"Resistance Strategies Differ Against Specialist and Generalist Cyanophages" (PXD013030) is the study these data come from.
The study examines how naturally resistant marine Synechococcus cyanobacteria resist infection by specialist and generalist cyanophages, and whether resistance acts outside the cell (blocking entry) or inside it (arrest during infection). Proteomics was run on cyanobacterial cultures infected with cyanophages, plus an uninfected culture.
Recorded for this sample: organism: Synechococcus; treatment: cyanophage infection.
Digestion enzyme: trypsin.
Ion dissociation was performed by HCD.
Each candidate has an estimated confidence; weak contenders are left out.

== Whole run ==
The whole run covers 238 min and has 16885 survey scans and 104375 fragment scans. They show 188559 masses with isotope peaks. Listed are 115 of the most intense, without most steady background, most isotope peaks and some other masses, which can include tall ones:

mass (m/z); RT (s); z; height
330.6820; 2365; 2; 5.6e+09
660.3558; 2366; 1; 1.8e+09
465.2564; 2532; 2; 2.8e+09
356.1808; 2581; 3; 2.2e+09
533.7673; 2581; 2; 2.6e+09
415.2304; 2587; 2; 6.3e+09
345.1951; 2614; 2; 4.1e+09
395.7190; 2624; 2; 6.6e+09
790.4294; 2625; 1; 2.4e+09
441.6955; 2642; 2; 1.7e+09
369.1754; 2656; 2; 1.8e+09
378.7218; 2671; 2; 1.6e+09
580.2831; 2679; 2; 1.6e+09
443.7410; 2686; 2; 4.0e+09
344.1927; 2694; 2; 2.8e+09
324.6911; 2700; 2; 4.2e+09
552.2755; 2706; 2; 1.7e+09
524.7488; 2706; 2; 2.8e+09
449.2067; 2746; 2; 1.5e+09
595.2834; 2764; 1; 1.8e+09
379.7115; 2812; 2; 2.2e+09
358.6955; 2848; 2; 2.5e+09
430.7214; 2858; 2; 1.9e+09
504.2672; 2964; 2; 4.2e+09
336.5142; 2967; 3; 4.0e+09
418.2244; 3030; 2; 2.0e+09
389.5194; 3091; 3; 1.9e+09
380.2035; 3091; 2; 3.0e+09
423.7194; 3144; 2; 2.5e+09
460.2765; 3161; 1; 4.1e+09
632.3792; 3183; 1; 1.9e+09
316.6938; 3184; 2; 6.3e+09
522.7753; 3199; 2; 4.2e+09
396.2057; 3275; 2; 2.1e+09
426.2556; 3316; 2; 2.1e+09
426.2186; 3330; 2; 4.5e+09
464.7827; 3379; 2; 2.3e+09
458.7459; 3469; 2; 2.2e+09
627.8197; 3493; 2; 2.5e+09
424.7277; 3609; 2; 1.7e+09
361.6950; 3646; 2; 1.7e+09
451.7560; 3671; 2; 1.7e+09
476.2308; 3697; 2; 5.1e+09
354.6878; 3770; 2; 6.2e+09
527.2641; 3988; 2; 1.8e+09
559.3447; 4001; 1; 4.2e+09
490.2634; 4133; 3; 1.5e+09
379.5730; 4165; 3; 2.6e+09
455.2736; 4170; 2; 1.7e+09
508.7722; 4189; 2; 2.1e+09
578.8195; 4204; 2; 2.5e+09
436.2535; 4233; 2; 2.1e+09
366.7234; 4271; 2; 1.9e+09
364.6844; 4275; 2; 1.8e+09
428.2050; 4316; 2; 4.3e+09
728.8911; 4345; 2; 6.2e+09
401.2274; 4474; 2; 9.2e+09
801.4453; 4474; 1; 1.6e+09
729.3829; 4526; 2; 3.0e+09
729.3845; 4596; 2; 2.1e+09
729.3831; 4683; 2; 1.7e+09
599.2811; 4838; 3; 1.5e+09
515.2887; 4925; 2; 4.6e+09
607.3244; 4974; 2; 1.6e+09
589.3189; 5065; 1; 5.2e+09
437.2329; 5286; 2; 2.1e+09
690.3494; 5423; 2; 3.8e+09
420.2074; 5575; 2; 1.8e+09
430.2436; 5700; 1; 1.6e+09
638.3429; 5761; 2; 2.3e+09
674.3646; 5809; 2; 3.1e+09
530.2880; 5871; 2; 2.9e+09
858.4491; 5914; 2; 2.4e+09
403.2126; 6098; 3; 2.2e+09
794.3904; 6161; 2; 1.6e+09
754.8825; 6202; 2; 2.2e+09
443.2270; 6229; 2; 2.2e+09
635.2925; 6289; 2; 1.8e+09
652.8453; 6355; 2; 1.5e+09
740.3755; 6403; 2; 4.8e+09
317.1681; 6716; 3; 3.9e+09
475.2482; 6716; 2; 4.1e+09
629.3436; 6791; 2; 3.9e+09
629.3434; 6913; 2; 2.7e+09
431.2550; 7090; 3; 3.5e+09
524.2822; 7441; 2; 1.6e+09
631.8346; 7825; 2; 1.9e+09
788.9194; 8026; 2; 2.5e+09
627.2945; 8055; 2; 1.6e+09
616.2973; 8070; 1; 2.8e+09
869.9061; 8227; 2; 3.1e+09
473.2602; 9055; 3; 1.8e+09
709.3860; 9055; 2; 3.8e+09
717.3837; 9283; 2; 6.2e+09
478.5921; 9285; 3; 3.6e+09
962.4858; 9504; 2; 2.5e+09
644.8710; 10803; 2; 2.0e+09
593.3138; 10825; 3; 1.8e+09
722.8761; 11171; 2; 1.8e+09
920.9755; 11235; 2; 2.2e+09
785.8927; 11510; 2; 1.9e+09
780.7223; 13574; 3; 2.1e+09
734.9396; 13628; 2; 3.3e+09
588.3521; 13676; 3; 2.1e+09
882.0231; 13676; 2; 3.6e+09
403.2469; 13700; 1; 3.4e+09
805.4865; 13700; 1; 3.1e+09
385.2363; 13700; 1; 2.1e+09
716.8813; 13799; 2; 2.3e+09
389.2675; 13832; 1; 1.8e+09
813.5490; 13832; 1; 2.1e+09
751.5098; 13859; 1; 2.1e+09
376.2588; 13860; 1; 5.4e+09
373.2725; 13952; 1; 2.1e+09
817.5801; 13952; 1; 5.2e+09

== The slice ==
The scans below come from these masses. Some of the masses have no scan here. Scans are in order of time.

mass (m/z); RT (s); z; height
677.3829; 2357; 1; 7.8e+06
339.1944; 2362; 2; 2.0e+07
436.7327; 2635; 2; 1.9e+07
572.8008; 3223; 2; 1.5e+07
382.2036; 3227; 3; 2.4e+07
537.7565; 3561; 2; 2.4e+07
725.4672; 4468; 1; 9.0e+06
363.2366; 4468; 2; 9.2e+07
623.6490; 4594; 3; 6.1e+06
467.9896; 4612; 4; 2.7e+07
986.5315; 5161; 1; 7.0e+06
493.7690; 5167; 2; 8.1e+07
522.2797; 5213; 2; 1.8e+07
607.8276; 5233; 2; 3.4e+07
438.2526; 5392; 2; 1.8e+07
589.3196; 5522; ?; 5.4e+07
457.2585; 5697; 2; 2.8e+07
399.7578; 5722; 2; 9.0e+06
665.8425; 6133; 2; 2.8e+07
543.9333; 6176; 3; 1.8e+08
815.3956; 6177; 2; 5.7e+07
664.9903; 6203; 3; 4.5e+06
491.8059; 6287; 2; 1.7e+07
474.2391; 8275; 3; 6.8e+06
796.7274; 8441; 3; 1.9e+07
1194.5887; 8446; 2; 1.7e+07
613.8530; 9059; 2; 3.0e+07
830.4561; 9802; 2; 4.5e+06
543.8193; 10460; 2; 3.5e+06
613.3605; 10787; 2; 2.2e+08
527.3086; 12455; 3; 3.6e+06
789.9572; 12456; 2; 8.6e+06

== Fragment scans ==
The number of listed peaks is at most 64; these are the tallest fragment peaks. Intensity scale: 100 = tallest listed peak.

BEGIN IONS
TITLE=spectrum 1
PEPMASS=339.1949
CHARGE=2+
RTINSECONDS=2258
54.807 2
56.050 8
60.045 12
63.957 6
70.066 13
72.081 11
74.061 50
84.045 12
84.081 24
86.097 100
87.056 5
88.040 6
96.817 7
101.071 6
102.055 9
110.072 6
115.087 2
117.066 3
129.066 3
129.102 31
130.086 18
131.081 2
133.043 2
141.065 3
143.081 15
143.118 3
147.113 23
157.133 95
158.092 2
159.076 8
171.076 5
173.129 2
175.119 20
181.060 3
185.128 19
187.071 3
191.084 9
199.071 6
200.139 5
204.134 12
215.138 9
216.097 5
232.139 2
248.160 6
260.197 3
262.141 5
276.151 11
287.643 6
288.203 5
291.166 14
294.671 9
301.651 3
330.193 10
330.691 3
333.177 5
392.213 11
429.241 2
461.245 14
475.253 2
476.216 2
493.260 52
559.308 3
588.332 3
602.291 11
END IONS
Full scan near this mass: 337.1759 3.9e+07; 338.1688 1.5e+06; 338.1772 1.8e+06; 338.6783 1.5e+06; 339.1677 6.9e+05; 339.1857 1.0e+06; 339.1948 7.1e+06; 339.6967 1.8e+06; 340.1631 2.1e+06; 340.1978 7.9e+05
Marked peaks: 60.045 imm S, 74.061 imm T, 84.081 imm K-NH3, 86.097 imm L/I, 129.102 y1-H2O, 130.086 y1-NH3, 147.113 y1, 157.133 a2, 185.128 b2, 204.134 y2, 215.138 internal LT, 291.166 y3, 294.671 y6-H2O(2+), 330.193 parent-H2O(2+), 392.213 y4, 475.253 y5-H2O, 493.260 y5, 588.332 y6-H2O
ID: ALTTSGK
How sure: firm

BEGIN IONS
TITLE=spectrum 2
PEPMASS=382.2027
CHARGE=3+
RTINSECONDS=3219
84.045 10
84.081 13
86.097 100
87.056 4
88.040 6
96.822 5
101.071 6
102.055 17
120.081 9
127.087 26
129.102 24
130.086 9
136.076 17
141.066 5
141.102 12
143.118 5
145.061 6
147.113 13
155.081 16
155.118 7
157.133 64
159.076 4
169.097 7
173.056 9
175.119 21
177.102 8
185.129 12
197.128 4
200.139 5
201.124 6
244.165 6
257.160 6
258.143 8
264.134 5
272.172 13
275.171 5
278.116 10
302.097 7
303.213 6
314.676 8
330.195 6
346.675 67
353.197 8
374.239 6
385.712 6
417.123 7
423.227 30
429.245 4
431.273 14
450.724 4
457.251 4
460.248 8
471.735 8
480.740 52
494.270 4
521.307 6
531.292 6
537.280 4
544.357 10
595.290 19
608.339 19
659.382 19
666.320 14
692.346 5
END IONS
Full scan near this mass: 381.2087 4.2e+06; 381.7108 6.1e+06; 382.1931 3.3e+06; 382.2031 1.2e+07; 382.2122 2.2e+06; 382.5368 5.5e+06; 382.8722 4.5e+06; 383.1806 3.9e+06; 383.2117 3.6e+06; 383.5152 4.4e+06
Marked peaks: 84.045 imm E-H2O, 84.081 imm K-NH3, 86.097 imm L/I, 88.040 imm D, 101.071 imm Q, 102.055 imm E, 145.061 internal DG-CO, 157.133 a2, 173.056 internal DG, 175.119 y1, 185.129 b2, 257.160 internal QK, 302.097 internal DGE, 303.213 y2, 330.195 y5(2+), 385.712 y6-H2O(2+), 417.123 internal DGED, 423.227 y7(2+), 431.273 y3, 471.735 y8-H2O(2+), 480.740 y8(2+), 537.280 y9(2+), 544.357 y4, 659.382 y5
ID: ALDGEDIQKR
How sure: firm

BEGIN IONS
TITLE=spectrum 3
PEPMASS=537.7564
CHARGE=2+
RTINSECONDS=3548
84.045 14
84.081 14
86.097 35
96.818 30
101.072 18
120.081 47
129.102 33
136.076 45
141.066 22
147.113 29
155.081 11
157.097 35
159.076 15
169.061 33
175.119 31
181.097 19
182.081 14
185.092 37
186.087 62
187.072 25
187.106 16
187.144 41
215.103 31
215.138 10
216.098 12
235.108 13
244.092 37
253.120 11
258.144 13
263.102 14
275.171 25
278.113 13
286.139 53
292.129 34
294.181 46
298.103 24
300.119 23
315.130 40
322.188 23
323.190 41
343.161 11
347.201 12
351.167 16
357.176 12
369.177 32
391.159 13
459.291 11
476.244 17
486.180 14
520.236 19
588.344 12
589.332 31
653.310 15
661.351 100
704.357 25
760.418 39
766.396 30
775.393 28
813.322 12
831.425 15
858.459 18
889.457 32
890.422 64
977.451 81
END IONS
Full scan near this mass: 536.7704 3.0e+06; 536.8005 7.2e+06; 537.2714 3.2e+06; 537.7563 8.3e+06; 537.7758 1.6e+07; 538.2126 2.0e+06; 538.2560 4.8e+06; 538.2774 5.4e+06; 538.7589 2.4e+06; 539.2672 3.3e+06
Marked peaks: 84.045 imm E-H2O, 86.097 imm L/I, 157.097 a2, 175.119 y1, 185.092 b2, 300.119 b3, 347.201 y3, 476.244 y4, 486.180 b5, 589.332 y5, 704.357 y6, 775.393 y7, 890.422 y8, 977.451 y9
ID: PSDADLEATR
How sure: firm

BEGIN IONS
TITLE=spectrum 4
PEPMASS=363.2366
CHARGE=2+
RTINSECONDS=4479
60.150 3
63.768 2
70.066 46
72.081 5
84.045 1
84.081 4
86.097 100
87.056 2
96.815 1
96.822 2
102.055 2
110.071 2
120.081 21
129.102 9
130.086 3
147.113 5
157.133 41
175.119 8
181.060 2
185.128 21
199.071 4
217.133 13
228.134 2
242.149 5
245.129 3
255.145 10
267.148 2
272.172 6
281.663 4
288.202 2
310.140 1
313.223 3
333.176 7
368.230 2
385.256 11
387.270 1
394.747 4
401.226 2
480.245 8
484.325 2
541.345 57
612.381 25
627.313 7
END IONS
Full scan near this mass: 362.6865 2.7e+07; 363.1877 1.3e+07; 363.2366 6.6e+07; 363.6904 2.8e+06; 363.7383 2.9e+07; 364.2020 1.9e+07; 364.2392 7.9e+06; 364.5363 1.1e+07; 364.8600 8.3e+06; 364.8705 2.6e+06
Marked peaks: 70.066 imm P, 72.081 imm V, 86.097 imm L/I, 157.133 a2, 175.119 y1, 185.128 b2, 228.134 internal AGV, 242.149 b3, 255.145 y2-NH3, 272.172 y2, 368.230 y3-NH3, 385.256 y3, 484.325 y4, 541.345 y5, 612.381 y6
ID: LAGVLPR
How sure: firm

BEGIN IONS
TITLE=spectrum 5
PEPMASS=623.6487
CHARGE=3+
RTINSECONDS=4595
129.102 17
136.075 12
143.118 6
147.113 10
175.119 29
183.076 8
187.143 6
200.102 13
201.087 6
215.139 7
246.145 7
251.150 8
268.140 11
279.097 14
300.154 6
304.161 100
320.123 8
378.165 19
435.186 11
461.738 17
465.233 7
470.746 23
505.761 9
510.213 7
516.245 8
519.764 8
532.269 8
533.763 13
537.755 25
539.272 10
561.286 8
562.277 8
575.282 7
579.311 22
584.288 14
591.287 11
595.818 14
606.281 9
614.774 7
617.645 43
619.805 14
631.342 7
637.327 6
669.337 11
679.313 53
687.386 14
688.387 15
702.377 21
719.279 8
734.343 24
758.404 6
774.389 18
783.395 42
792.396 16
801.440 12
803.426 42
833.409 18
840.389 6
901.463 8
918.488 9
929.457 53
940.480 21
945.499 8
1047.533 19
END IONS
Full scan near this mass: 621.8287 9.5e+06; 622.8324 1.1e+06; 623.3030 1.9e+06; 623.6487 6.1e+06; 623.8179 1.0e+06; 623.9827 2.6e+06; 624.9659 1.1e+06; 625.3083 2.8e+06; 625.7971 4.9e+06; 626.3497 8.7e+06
Marked peaks: 175.119 y1, 200.102 internal QA, 251.150 internal IH, 268.140 b2, 300.154 internal ADI, 304.161 y2, 461.738 y8-H2O(2+), 465.233 b8(2+), 470.746 y8(2+), 532.269 y4, 533.763 b9(2+), 539.272 y9(2+), 575.282 b10-H2O(2+), 584.288 b10(2+), 595.818 y10(2+), 617.645 parent-H2O(3+), 619.805 b11(2+), 631.342 y5, 669.337 b12(2+), 679.313 b6, 702.377 y6, 774.389 b7-H2O, 783.395 b14(2+), 792.396 b7, 803.426 y7, 901.463 a8, 929.457 b8, 940.480 y8
ID: (-17.03)-QRPQADIHHTAVIDER
How sure: firm

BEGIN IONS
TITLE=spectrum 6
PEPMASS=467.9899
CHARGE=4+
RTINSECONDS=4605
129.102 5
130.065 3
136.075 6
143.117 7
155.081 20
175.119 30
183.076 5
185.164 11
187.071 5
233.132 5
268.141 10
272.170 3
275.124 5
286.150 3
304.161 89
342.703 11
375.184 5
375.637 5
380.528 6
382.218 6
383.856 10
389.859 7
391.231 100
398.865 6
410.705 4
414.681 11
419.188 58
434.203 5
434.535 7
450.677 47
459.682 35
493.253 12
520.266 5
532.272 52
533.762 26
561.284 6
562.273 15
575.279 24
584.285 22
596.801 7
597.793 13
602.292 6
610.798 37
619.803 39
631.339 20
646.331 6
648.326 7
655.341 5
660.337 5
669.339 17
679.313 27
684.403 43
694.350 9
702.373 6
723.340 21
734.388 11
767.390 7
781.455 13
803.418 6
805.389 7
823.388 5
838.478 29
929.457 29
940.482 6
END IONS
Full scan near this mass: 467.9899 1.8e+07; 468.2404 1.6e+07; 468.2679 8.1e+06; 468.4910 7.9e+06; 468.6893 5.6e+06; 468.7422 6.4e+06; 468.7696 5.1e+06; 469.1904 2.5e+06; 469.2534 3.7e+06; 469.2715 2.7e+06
The same neutral mass as scan 5, at another charge and at about the same time. Recurring here: that scan's b12(2+), y1, y2, y4, y5, y6, y7 and y8.
Marked peaks: 175.119 y1, 187.071 internal AD, 268.141 b2, 275.124 internal HH, 286.150 y2-H2O, 304.161 y2, 382.218 internal RPQ, 389.859 b10(3+), 419.188 y3, 493.253 b4, 532.272 y4, 533.762 b9(2+), 575.279 b10-H2O(2+), 584.285 b10(2+), 610.798 b11-H2O(2+), 619.803 b11(2+), 631.339 y5, 660.337 b12-H2O(2+), 669.339 b12(2+), 679.313 b6, 702.373 y6, 803.418 y7, 929.457 b8, 940.482 y8
ID: (-17.03)-QRPQADIHHTAVIDER
How sure: firm

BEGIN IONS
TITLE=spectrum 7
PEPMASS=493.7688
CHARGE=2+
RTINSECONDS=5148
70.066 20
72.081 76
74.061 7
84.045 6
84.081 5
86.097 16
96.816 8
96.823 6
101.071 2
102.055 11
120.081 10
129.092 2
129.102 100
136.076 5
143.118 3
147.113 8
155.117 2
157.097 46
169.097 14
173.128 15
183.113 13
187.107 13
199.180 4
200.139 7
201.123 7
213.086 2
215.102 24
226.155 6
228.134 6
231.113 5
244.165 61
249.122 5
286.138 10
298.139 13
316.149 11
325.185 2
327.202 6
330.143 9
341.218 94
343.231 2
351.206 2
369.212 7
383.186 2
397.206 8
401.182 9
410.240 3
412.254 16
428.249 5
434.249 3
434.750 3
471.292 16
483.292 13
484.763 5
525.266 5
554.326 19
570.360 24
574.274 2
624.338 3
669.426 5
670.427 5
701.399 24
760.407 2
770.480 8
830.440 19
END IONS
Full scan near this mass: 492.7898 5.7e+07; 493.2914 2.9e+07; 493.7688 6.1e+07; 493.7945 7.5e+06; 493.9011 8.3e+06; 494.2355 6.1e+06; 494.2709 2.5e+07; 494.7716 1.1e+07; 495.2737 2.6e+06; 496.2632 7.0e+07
Marked peaks: 70.066 imm P, 72.081 imm V, 84.045 imm E-H2O, 84.081 imm K-NH3, 102.055 imm E, 120.081 imm F, 129.102 a2, 147.113 y1, 157.097 b2, 169.097 internal AP, 226.155 y2-H2O, 244.165 y2, 286.138 b3, 341.218 y3, 351.206 y7(2+), 412.254 y4, 483.292 y5, 484.763 parent-H2O(2+), 554.326 y6, 701.399 y7, 830.440 y8
ID: GVEFAAAPPK
How sure: firm
Another precursor seems to contribute: VDTVVGAVPK (2+), giving 215.102 b2, 316.149 b3, 343.231 y3, 471.292 y5, 570.360 y6, 669.426 y7, 770.480 y8

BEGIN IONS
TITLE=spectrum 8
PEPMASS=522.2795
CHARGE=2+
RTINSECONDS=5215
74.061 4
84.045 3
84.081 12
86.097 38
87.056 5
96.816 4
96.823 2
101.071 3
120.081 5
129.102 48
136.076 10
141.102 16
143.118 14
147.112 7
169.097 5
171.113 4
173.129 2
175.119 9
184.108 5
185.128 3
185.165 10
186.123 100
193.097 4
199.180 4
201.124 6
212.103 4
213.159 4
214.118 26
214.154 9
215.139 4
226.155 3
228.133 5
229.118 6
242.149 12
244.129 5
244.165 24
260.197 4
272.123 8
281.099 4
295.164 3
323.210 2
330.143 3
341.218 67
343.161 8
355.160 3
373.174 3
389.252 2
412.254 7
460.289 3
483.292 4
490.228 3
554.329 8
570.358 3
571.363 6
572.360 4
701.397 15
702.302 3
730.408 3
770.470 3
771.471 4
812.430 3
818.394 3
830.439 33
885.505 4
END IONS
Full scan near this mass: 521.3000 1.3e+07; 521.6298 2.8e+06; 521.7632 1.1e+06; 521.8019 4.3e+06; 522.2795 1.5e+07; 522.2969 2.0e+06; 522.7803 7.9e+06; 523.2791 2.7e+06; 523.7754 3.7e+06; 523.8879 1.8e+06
Against scan 7, this peptide measures about 57.02 Da heavier. The peaks in common include that scan's y1, y2, y3, y4, y5, y6, y7 and y8. Shifted by that mass: that scan's b2 to 214.118, b3 to 343.161.
Marked peaks: 84.045 imm E-H2O, 84.081 imm K-NH3, 87.056 a1, 120.081 imm F, 129.102 y1-H2O, 141.102 internal AP-CO, 147.112 y1, 169.097 internal AP, 186.123 a2, 201.124 internal VE-CO, 214.118 b2, 226.155 y2-H2O, 229.118 internal VE, 242.149 y5(2+), 244.165 y2, 323.210 y3-H2O, 341.218 y3, 343.161 b3, 412.254 y4, 483.292 y5, 490.228 b4, 554.329 y6, 701.397 y7, 812.430 y8-H2O, 830.439 y8
ID: (+57.02)-GVEFAAAPPK
How sure: fair

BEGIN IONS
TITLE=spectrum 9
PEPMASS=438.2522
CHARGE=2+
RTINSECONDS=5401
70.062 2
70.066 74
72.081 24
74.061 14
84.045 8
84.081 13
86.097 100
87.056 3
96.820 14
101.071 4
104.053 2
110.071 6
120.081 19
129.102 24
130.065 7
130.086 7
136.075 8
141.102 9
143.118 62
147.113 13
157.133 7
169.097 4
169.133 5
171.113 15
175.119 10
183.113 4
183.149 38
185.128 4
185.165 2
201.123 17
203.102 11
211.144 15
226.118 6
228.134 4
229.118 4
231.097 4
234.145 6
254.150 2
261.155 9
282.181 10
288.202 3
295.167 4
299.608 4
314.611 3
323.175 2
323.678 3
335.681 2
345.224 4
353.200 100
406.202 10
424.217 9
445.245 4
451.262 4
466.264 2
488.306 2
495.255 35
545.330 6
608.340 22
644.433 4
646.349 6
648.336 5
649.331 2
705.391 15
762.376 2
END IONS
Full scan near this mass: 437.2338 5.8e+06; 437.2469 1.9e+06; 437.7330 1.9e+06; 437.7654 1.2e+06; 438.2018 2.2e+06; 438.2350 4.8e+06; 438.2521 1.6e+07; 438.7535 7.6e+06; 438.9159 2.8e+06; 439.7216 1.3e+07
Marked peaks: 70.066 imm P, 84.081 imm K-NH3, 86.097 imm L/I, 87.056 imm N, 129.102 y1-H2O, 130.086 y1-NH3, 136.075 imm Y, 143.118 a2, 147.113 y1, 157.133 internal LA-CO, 171.113 b2, 183.149 internal LP-CO, 185.128 internal LA, 211.144 internal LP, 261.155 y2, 282.181 internal PLA, 353.200 y6(2+), 424.217 y3, 445.245 internal PLAY, 495.255 y4, 608.340 y5, 705.391 y6
ID: GLPLAYNK
How sure: firm

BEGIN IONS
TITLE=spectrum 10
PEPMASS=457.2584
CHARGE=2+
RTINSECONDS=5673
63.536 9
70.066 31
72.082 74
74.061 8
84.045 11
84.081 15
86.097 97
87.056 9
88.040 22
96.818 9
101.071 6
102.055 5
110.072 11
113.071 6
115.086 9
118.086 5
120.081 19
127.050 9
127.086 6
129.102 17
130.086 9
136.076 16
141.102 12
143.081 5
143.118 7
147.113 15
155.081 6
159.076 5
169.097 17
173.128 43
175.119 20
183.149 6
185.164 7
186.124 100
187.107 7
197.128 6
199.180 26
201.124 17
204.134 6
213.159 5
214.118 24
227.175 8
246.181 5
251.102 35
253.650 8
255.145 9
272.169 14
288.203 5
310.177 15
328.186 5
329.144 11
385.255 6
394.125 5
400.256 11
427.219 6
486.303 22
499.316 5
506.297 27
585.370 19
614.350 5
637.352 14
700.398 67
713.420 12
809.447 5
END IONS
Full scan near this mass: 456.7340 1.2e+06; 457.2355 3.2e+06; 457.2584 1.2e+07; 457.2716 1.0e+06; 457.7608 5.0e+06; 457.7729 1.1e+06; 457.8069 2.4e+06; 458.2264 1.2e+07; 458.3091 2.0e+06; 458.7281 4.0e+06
Marked peaks: 70.066 imm P, 72.082 imm V, 74.061 imm T, 86.097 imm L/I, 87.056 a1, 88.040 imm D, 173.128 internal VT-CO, 175.119 y1, 186.124 a2, 201.124 internal VT, 214.118 b2, 255.145 y2-NH3, 272.169 y2, 329.144 b3, 385.255 y3, 486.303 y4, 585.370 y5, 700.398 y6
ID: NVDVTIPR
How sure: firm

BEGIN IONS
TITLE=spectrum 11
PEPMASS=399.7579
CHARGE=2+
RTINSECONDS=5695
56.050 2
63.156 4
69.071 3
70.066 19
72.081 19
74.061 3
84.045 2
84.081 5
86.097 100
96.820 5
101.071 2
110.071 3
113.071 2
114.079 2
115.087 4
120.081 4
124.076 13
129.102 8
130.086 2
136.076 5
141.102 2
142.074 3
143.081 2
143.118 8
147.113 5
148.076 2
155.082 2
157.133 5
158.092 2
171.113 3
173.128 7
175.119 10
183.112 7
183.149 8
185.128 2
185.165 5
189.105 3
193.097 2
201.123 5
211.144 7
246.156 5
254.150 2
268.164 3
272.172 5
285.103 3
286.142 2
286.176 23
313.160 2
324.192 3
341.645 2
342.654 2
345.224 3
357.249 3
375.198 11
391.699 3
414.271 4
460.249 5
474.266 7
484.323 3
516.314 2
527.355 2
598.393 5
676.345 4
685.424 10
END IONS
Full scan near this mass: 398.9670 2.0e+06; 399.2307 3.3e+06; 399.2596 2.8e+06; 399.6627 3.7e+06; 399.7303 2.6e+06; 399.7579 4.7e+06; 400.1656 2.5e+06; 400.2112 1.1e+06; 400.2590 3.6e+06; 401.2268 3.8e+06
Marked peaks: 70.066 imm P, 84.081 imm K-NH3, 86.097 imm L/I, 129.102 y1-H2O, 130.086 y1-NH3, 143.118 internal LG-CO, 147.113 y1, 155.082 internal GP, 157.133 internal AL-CO, 171.113 internal LG, 173.128 a2, 183.112 b2-H2O, 183.149 internal PL-CO, 185.128 internal AL, 201.123 b2, 211.144 internal PL, 254.150 b3-H2O, 268.164 internal LGP, 357.249 y3, 414.271 y4, 527.355 y5, 598.393 y6, 685.424 y7
ID: ISALGPLK
How sure: good

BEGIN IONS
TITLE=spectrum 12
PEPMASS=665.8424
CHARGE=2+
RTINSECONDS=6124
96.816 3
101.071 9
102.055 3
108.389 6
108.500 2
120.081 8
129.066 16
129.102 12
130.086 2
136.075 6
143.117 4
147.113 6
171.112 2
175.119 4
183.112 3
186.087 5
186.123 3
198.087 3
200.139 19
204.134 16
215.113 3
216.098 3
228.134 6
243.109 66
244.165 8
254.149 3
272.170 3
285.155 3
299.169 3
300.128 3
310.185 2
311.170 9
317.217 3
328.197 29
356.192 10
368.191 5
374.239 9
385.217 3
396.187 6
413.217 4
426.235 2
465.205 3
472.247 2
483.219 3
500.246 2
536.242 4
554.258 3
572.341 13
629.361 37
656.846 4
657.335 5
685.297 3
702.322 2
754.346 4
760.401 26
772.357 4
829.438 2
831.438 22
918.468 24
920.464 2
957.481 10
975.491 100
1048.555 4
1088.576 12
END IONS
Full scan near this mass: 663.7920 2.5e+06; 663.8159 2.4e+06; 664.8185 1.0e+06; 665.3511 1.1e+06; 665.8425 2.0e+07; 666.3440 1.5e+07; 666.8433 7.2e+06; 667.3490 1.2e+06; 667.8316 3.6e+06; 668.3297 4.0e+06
Marked peaks: 101.071 a2, 129.066 b2, 129.102 y1-H2O, 130.086 y1-NH3, 143.117 internal IG-CO, 147.113 y1, 171.112 internal IG, 186.087 internal AN, 186.123 y2-H2O, 198.087 internal GSA-H2O, 200.139 internal NI-CO, 204.134 y2, 215.113 a3, 216.098 internal GSA, 228.134 internal NI, 243.109 b3, 285.155 internal NIG, 299.169 internal ANI, 317.217 y3, 328.197 a4, 356.192 b4, 374.239 y4, 385.217 a5, 396.187 b5-NH3, 413.217 b5, 426.235 internal PTGLG, 483.219 b6-NH3, 500.246 b6, 554.258 b7-NH3, 572.341 y6, 629.361 y7, 657.335 parent-NH3(2+), 685.297 b8-NH3, 702.322 b8, 760.401 y8, 831.438 y9, 918.468 y10, 957.481 y11-H2O, 975.491 y11, 1088.576 y12
ID: GANIGSAMGPTGLGK
How sure: firm

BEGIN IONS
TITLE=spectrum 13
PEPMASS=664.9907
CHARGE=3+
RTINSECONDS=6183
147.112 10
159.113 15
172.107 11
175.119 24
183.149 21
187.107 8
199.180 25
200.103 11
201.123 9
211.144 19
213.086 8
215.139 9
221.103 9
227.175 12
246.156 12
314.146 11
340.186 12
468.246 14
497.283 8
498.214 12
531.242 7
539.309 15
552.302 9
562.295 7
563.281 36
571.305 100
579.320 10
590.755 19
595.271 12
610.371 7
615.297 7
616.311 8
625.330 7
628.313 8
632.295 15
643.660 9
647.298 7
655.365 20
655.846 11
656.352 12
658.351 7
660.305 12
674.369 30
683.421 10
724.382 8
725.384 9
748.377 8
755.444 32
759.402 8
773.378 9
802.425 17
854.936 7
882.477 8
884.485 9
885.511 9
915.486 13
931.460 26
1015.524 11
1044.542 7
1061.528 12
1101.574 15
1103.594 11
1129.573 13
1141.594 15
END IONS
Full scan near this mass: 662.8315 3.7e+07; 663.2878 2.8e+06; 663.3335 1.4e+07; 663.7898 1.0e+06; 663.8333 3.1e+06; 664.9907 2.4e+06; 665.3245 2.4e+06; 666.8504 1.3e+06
Marked peaks: 147.112 y1, 221.103 b2-CH4SO, 498.214 b4, 531.242 b9(2+), 563.281 y5, 595.271 b5, 643.660 parent-CH4SO(3+), 748.377 y13(2+), 854.936 y15(2+), 1061.528 y9
ID: M(+15.99)HVNPSHLEQLQPGFDK
How sure: good

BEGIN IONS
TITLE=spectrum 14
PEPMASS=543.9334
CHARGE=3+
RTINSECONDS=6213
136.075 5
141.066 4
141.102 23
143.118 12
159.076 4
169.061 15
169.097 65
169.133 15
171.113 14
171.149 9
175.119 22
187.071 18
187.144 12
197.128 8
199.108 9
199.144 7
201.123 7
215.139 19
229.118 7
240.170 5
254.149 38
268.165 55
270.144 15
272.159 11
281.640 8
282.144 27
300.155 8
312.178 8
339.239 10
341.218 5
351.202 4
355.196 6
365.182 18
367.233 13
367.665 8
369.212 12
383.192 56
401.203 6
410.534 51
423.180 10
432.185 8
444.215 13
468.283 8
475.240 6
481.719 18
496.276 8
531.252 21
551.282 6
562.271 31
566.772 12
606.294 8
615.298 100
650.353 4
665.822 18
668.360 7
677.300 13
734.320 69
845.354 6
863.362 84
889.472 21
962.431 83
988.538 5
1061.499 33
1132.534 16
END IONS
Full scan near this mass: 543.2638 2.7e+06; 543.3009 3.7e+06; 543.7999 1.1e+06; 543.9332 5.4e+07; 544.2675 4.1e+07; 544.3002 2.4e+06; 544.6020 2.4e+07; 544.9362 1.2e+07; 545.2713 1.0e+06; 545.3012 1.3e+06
Marked peaks: 136.075 imm Y, 141.102 internal PA-CO, 143.118 internal GI-CO, 159.076 a2, 169.061 b2-H2O, 169.097 internal PA, 171.113 internal GI, 171.149 internal VV-CO, 175.119 y1, 187.071 b2, 187.144 internal IT-CO, 197.128 internal IT-H2O, 199.108 internal TP, 199.144 internal VV, 201.123 internal VE-CO, 215.139 internal IT, 229.118 internal VE, 268.165 internal PAV, 270.144 internal TPA, 272.159 a3, 281.640 y4(2+), 282.144 b3-H2O, 300.155 b3, 312.178 y2, 367.233 internal PAVV, 367.665 y6(2+), 369.212 internal GITP, 383.192 b4-H2O, 401.203 b4, 423.180 y7-H2O(2+), 432.185 y7(2+), 444.215 y12(3+), 475.240 y3, 481.719 y8(2+), 496.276 internal PAVVE, 531.252 y9(2+), 551.282 b6-H2O, 562.271 y4, 566.772 y10(2+), 606.294 y11-H2O(2+), 615.298 y11(2+), 650.353 b7-H2O, 665.822 y12(2+), 668.360 b7, 677.300 y5, 734.320 y6, 845.354 y7-H2O, 863.362 y7, 962.431 y8, 1061.499 y9, 1132.534 y10
ID: EGITPAVVEGDSYHR
How sure: firm

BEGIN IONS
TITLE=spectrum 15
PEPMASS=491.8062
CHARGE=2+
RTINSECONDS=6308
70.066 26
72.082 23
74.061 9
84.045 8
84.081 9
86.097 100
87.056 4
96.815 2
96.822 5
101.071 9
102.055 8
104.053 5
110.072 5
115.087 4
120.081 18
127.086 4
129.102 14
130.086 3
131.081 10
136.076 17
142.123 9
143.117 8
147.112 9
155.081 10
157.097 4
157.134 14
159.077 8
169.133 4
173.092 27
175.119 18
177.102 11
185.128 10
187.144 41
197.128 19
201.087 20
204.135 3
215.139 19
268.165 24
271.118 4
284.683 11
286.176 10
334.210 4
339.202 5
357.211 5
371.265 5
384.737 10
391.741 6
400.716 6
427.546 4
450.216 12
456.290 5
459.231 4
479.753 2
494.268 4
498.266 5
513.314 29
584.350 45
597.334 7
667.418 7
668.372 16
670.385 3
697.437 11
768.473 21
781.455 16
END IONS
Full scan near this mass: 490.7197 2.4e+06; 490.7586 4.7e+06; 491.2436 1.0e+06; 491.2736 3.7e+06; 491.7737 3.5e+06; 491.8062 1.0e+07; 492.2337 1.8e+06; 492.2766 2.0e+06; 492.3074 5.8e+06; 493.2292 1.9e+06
Marked peaks: 70.066 imm P, 74.061 imm T, 86.097 imm L/I, 127.086 internal GP-CO, 155.081 internal GP, 157.134 internal AI-CO, 173.092 internal TA, 175.119 y1, 185.128 internal AI, 187.144 a2, 197.128 b2-H2O, 215.139 b2, 268.165 b3-H2O, 286.176 b3, 339.202 internal IAGP, 357.211 internal TAIA, 384.737 y8(2+), 456.290 y4, 513.314 y5, 584.350 y6, 697.437 y7, 768.473 y8
ID: LTAIAGPLAR
How sure: firm

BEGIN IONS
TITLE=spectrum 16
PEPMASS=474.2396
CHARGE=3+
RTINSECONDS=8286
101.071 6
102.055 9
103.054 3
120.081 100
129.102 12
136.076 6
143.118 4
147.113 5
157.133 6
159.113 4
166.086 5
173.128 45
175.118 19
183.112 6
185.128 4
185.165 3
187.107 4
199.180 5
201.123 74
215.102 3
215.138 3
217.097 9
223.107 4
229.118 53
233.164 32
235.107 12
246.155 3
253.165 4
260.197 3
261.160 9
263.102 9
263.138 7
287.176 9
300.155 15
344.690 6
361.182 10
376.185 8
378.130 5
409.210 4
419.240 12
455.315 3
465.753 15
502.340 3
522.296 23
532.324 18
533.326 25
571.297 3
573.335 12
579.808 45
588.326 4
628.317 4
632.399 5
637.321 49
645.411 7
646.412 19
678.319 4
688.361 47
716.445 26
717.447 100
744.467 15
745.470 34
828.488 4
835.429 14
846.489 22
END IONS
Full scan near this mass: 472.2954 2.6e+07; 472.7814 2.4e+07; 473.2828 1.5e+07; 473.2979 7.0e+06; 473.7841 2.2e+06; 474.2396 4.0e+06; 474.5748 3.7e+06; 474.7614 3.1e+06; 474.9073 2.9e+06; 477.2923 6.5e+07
Marked peaks: 102.055 imm E, 120.081 imm F, 175.118 y1, 235.107 a2, 263.102 b2, 287.176 y4(2+), 344.690 y5(2+), 378.130 b3, 409.210 y6(2+), 465.753 y7(2+), 522.296 y8(2+), 571.297 y9-NH3(2+), 579.808 y9(2+), 628.317 y10-H2O(2+), 637.321 y10(2+)
ID: FDDILEDRLER
How sure: firm

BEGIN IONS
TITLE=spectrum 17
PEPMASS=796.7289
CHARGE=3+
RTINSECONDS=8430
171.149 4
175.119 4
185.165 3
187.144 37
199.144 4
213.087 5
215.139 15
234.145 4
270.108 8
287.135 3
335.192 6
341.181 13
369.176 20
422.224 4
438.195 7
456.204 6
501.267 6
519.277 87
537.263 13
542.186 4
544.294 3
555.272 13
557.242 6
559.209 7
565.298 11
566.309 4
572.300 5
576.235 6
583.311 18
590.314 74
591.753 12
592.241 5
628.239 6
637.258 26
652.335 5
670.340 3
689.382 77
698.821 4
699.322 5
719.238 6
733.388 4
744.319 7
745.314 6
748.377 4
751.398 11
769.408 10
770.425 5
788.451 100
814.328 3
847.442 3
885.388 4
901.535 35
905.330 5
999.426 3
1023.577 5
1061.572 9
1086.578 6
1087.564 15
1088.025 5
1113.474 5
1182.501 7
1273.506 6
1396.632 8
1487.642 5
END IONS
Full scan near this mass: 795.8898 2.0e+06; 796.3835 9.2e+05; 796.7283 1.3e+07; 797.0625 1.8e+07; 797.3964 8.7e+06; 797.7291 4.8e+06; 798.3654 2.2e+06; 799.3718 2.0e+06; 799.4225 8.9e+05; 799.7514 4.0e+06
Marked peaks: 171.149 internal VV-CO, 187.144 a2, 199.144 internal VV, 213.087 internal PD, 215.139 b2, 234.145 y2, 270.108 internal PDG, 335.192 y3, 369.176 internal PDGV, 422.224 y4, 501.267 y5-H2O, 519.277 y5, 565.298 b6-H2O, 572.300 y6-H2O, 583.311 b6, 590.314 y6, 652.335 b7-H2O, 670.340 b7, 689.382 y7, 751.398 b8-H2O, 769.408 b8, 788.451 y8, 901.535 y9, 1061.572 y10, 1487.642 b14
ID: TLPDGVSVSQDNNC(+57.02)IVVAPSTSK
How sure: firm

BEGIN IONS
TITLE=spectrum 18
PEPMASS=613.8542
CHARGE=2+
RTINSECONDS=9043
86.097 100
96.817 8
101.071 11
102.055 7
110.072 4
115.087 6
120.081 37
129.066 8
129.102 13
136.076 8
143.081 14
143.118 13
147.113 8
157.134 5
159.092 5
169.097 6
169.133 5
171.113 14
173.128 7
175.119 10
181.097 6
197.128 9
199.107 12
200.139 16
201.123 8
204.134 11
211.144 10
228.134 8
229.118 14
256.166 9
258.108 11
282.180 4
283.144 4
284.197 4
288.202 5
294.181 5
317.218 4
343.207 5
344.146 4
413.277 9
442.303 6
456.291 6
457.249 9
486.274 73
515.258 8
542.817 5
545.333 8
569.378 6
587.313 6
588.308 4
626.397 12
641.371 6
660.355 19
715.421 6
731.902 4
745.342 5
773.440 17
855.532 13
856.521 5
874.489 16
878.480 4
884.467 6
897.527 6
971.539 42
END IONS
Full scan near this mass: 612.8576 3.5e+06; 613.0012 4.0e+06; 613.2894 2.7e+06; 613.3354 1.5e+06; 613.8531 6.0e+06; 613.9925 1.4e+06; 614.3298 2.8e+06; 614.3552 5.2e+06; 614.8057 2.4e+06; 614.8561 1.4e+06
Marked peaks: 86.097 imm L/I, 115.087 a2, 129.102 y1-H2O, 143.081 b2, 143.118 internal IG-CO, 147.113 y1, 171.113 internal IG, 181.097 internal PT-H2O, 199.107 internal PT, 201.123 internal IN(+0.98)-CO, 204.134 y2, 211.144 internal LP, 229.118 internal IN(+0.98), 256.166 b3, 282.180 internal ALP, 284.197 internal LIG, 317.218 y3, 344.146 internal IN(+0.98)D, 413.277 y4-NH3, 486.274 y9(2+), 542.817 y10(2+), 545.333 y5, 660.355 y6, 773.440 y7, 874.489 y8, 971.539 y9
ID: AALPTIN(+0.98)DLIGK
How sure: firm

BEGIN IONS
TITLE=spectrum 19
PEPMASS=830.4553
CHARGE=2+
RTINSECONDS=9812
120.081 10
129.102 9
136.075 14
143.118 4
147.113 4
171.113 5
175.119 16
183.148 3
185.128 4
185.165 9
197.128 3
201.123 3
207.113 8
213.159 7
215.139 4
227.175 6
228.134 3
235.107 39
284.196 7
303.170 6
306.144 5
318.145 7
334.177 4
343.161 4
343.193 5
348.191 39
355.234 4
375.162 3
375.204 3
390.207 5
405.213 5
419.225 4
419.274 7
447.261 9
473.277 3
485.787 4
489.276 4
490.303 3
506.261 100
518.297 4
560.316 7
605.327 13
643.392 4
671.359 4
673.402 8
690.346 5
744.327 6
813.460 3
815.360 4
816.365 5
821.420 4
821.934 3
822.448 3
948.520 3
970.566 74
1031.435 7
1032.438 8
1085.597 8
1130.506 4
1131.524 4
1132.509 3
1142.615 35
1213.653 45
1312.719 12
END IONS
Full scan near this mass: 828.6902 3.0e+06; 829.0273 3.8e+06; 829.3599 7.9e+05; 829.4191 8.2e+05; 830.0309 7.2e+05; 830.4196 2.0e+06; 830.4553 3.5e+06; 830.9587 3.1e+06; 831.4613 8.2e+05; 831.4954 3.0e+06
Marked peaks: 136.075 imm Y, 143.118 internal VA-CO, 171.113 internal VA, 175.119 y1, 185.128 internal AL, 185.165 internal LV-CO, 201.123 internal SI, 207.113 a2, 213.159 internal LV, 227.175 internal IL, 228.134 internal VAG, 235.107 b2, 284.196 internal ALV, 343.161 internal VAGD, 348.191 b3, 355.234 internal ALVA, 390.207 y3, 447.261 b4, 485.787 y9(2+), 489.276 y4, 490.303 a5, 518.297 b5, 560.316 y5, 673.402 y6, 690.346 b7, 970.566 y9, 1085.597 y10, 1142.615 y11, 1213.653 y12, 1312.719 y13
ID: YALVAGDPSILAVNTR
How sure: fair
Other possibilities: YAIVAGDPSIIAVNTR [speculative]
Leucine and isoleucine cannot be told apart here.

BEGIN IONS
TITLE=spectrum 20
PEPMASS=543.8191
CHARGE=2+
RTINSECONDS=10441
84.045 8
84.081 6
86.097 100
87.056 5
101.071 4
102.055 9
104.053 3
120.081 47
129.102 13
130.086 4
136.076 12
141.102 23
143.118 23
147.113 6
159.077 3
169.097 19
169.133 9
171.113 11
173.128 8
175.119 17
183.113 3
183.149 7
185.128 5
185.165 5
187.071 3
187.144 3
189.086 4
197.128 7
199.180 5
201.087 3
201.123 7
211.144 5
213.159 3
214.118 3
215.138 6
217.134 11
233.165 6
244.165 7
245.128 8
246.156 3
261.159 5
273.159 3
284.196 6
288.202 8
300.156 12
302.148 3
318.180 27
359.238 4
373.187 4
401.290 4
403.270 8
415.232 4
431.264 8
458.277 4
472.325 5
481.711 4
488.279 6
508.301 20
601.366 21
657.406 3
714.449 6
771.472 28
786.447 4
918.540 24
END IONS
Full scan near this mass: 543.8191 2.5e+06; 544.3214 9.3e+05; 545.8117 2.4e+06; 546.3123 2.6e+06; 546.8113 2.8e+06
Marked peaks: 84.045 imm E-H2O, 86.097 imm L/I, 102.055 imm E, 120.081 imm F, 141.102 a2, 143.118 internal GI-CO, 169.097 b2, 171.113 internal GI, 175.119 y1, 185.128 internal IA, 217.134 internal PF-CO, 245.128 internal PF, 246.156 y2, 284.196 internal GIL, 302.148 internal PFG, 318.180 internal FGI, 359.238 y3, 373.187 b4, 415.232 internal PFGI, 431.264 internal FGIL, 488.279 y4, 508.301 y9(2+), 601.366 y5, 714.449 y6, 771.472 y7, 918.540 y8
ID: APFGILEIAR
How sure: firm

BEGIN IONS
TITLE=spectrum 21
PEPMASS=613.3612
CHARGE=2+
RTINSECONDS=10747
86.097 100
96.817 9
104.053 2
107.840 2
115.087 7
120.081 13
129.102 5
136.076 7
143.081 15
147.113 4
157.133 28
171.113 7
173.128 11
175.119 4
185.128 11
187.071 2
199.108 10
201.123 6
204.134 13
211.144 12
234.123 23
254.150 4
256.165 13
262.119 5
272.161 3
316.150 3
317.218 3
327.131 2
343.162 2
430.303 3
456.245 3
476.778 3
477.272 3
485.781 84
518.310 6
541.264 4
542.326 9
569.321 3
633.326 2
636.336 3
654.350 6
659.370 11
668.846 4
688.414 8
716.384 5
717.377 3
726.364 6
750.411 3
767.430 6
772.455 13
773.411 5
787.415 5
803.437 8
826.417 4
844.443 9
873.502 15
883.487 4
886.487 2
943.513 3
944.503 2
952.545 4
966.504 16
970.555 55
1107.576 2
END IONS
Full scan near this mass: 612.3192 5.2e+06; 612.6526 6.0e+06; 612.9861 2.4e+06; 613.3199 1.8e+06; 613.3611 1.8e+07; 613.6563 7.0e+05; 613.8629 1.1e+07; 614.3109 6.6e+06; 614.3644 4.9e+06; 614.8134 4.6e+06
Compared with scan 18, this peptide measures about 0.99 Da lighter. The peaks in common include scan 18's b2, b3, y1, y2 and y3. Shifted by that mass, divided by the ion's charge: scan 18's y6 to 659.370, y7 to 772.455, y8 to 873.502, y9 to 970.555, y9(2+) to 485.781.
Marked peaks: 86.097 imm L/I, 115.087 a2, 129.102 y1-H2O, 143.081 b2, 147.113 y1, 157.133 internal AL-CO, 171.113 internal IG, 185.128 internal AL, 199.108 internal PT, 204.134 y2, 211.144 internal LP, 256.165 b3, 317.218 y3, 343.162 internal IND, 430.303 y4, 456.245 internal INDL, 476.778 y9-H2O(2+), 477.272 y9-NH3(2+), 485.781 y9(2+), 541.264 internal PTIND, 542.326 y10(2+), 659.370 y6, 772.455 y7, 873.502 y8, 952.545 y9-H2O, 970.555 y9
ID: AALPTINDLIGK
How sure: firm

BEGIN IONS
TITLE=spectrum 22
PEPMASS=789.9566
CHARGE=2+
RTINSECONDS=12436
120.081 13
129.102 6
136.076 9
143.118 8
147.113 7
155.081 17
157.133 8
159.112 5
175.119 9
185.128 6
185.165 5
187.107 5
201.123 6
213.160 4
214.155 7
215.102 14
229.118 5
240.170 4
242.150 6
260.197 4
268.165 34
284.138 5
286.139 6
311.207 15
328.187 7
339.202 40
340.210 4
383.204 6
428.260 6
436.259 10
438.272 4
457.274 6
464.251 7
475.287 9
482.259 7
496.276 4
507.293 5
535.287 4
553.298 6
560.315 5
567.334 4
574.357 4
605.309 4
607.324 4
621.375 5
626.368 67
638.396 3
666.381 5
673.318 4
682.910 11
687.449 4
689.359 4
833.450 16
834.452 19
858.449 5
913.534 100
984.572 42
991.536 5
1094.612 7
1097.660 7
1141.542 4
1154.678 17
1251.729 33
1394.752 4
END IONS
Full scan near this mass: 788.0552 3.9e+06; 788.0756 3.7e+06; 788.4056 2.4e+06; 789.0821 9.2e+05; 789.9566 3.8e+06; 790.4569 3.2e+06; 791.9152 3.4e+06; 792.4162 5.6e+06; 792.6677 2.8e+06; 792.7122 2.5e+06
Marked peaks: 129.102 y1-H2O, 147.113 y1, 155.081 internal PG, 157.133 internal LA-CO, 185.128 internal LA, 185.165 internal LV-CO, 187.107 a2, 201.123 internal DL-CO, 213.160 internal LV, 215.102 b2, 229.118 internal DL, 242.150 internal GLA, 260.197 y2, 268.165 internal LPG, 328.187 b3, 339.202 internal PGLA, 457.274 y8(2+), 464.251 b5-H2O, 475.287 y4, 482.259 b5, 553.298 internal PELVN, 574.357 y5, 626.368 y12(2+), 666.381 b7, 682.910 y13(2+), 913.534 y8, 984.572 y9, 1097.660 y10, 1154.678 y11, 1251.729 y12
ID: VDLPGLAPELVNTLK
How sure: firm

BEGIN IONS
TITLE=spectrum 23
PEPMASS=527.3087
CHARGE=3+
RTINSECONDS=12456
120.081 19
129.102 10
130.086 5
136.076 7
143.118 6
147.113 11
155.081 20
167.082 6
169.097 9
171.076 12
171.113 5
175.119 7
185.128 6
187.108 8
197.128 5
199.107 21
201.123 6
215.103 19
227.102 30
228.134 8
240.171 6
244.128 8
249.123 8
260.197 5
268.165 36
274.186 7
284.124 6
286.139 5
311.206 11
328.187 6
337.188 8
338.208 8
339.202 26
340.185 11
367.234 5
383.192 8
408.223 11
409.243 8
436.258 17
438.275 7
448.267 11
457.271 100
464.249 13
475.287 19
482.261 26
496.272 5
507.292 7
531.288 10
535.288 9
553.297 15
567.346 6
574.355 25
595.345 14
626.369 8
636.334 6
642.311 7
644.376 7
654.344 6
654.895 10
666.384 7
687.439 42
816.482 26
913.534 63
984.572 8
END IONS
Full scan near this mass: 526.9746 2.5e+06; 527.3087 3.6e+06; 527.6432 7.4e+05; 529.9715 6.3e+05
Marked peaks: 129.102 y1-H2O, 130.086 y1-NH3, 143.118 internal GL-CO, 147.113 y1, 155.081 internal PG, 169.097 internal AP, 171.113 internal GL, 185.128 internal LA, 187.108 a2, 199.107 internal PE-CO, 215.103 b2, 227.102 internal PE, 260.197 y2, 268.165 internal LPG, 328.187 b3, 339.202 internal PGLA, 340.185 internal PEL, 383.192 internal DLPG, 436.258 internal PGLAP, 448.267 y8-H2O(2+), 457.271 y8(2+), 464.249 b5-H2O, 475.287 y4, 482.261 b5, 553.297 internal PELVN, 567.346 a6, 574.355 y5, 595.345 b6, 626.369 y12(2+), 654.344 internal PELVNT, 666.384 b7, 687.439 y6, 816.482 y7, 913.534 y8, 984.572 y9
ID: VDLPGLAPELVNTLK via the M+1 peak
How sure: firm

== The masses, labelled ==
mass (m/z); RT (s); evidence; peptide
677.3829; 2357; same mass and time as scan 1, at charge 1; ALTTSGK
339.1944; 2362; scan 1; ALTTSGK
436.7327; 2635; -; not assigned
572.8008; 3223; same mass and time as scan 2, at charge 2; ALDGEDIQKR
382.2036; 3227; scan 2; ALDGEDIQKR
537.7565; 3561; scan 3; PSDADLEATR
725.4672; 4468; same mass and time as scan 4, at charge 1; LAGVLPR
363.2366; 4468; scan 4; LAGVLPR
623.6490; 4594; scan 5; (-17.03)-QRPQADIHHTAVIDER
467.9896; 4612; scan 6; (-17.03)-QRPQADIHHTAVIDER
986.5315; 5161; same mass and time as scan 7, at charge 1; GVEFAAAPPK
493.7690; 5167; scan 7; GVEFAAAPPK
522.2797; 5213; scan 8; (+57.02)-GVEFAAAPPK (uncertain)
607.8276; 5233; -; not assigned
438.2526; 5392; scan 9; GLPLAYNK
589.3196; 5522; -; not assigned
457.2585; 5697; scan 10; NVDVTIPR
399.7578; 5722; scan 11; ISALGPLK
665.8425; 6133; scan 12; GANIGSAMGPTGLGK
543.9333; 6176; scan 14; EGITPAVVEGDSYHR
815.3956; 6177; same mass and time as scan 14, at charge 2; EGITPAVVEGDSYHR
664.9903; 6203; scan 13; M(+15.99)HVNPSHLEQLQPGFDK
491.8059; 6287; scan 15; LTAIAGPLAR
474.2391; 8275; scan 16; FDDILEDRLER
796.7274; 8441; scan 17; TLPDGVSVSQDNNC(+57.02)IVVAPSTSK
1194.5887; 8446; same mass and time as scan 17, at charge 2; TLPDGVSVSQDNNC(+57.02)IVVAPSTSK
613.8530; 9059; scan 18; AALPTIN(+0.98)DLIGK
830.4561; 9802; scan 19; YALVAGDPSILAVNTR (I or L uncertain)
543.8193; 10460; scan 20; APFGILEIAR
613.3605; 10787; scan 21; AALPTINDLIGK
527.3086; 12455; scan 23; VDLPGLAPELVNTLK via the M+1 peak
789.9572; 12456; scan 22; VDLPGLAPELVNTLK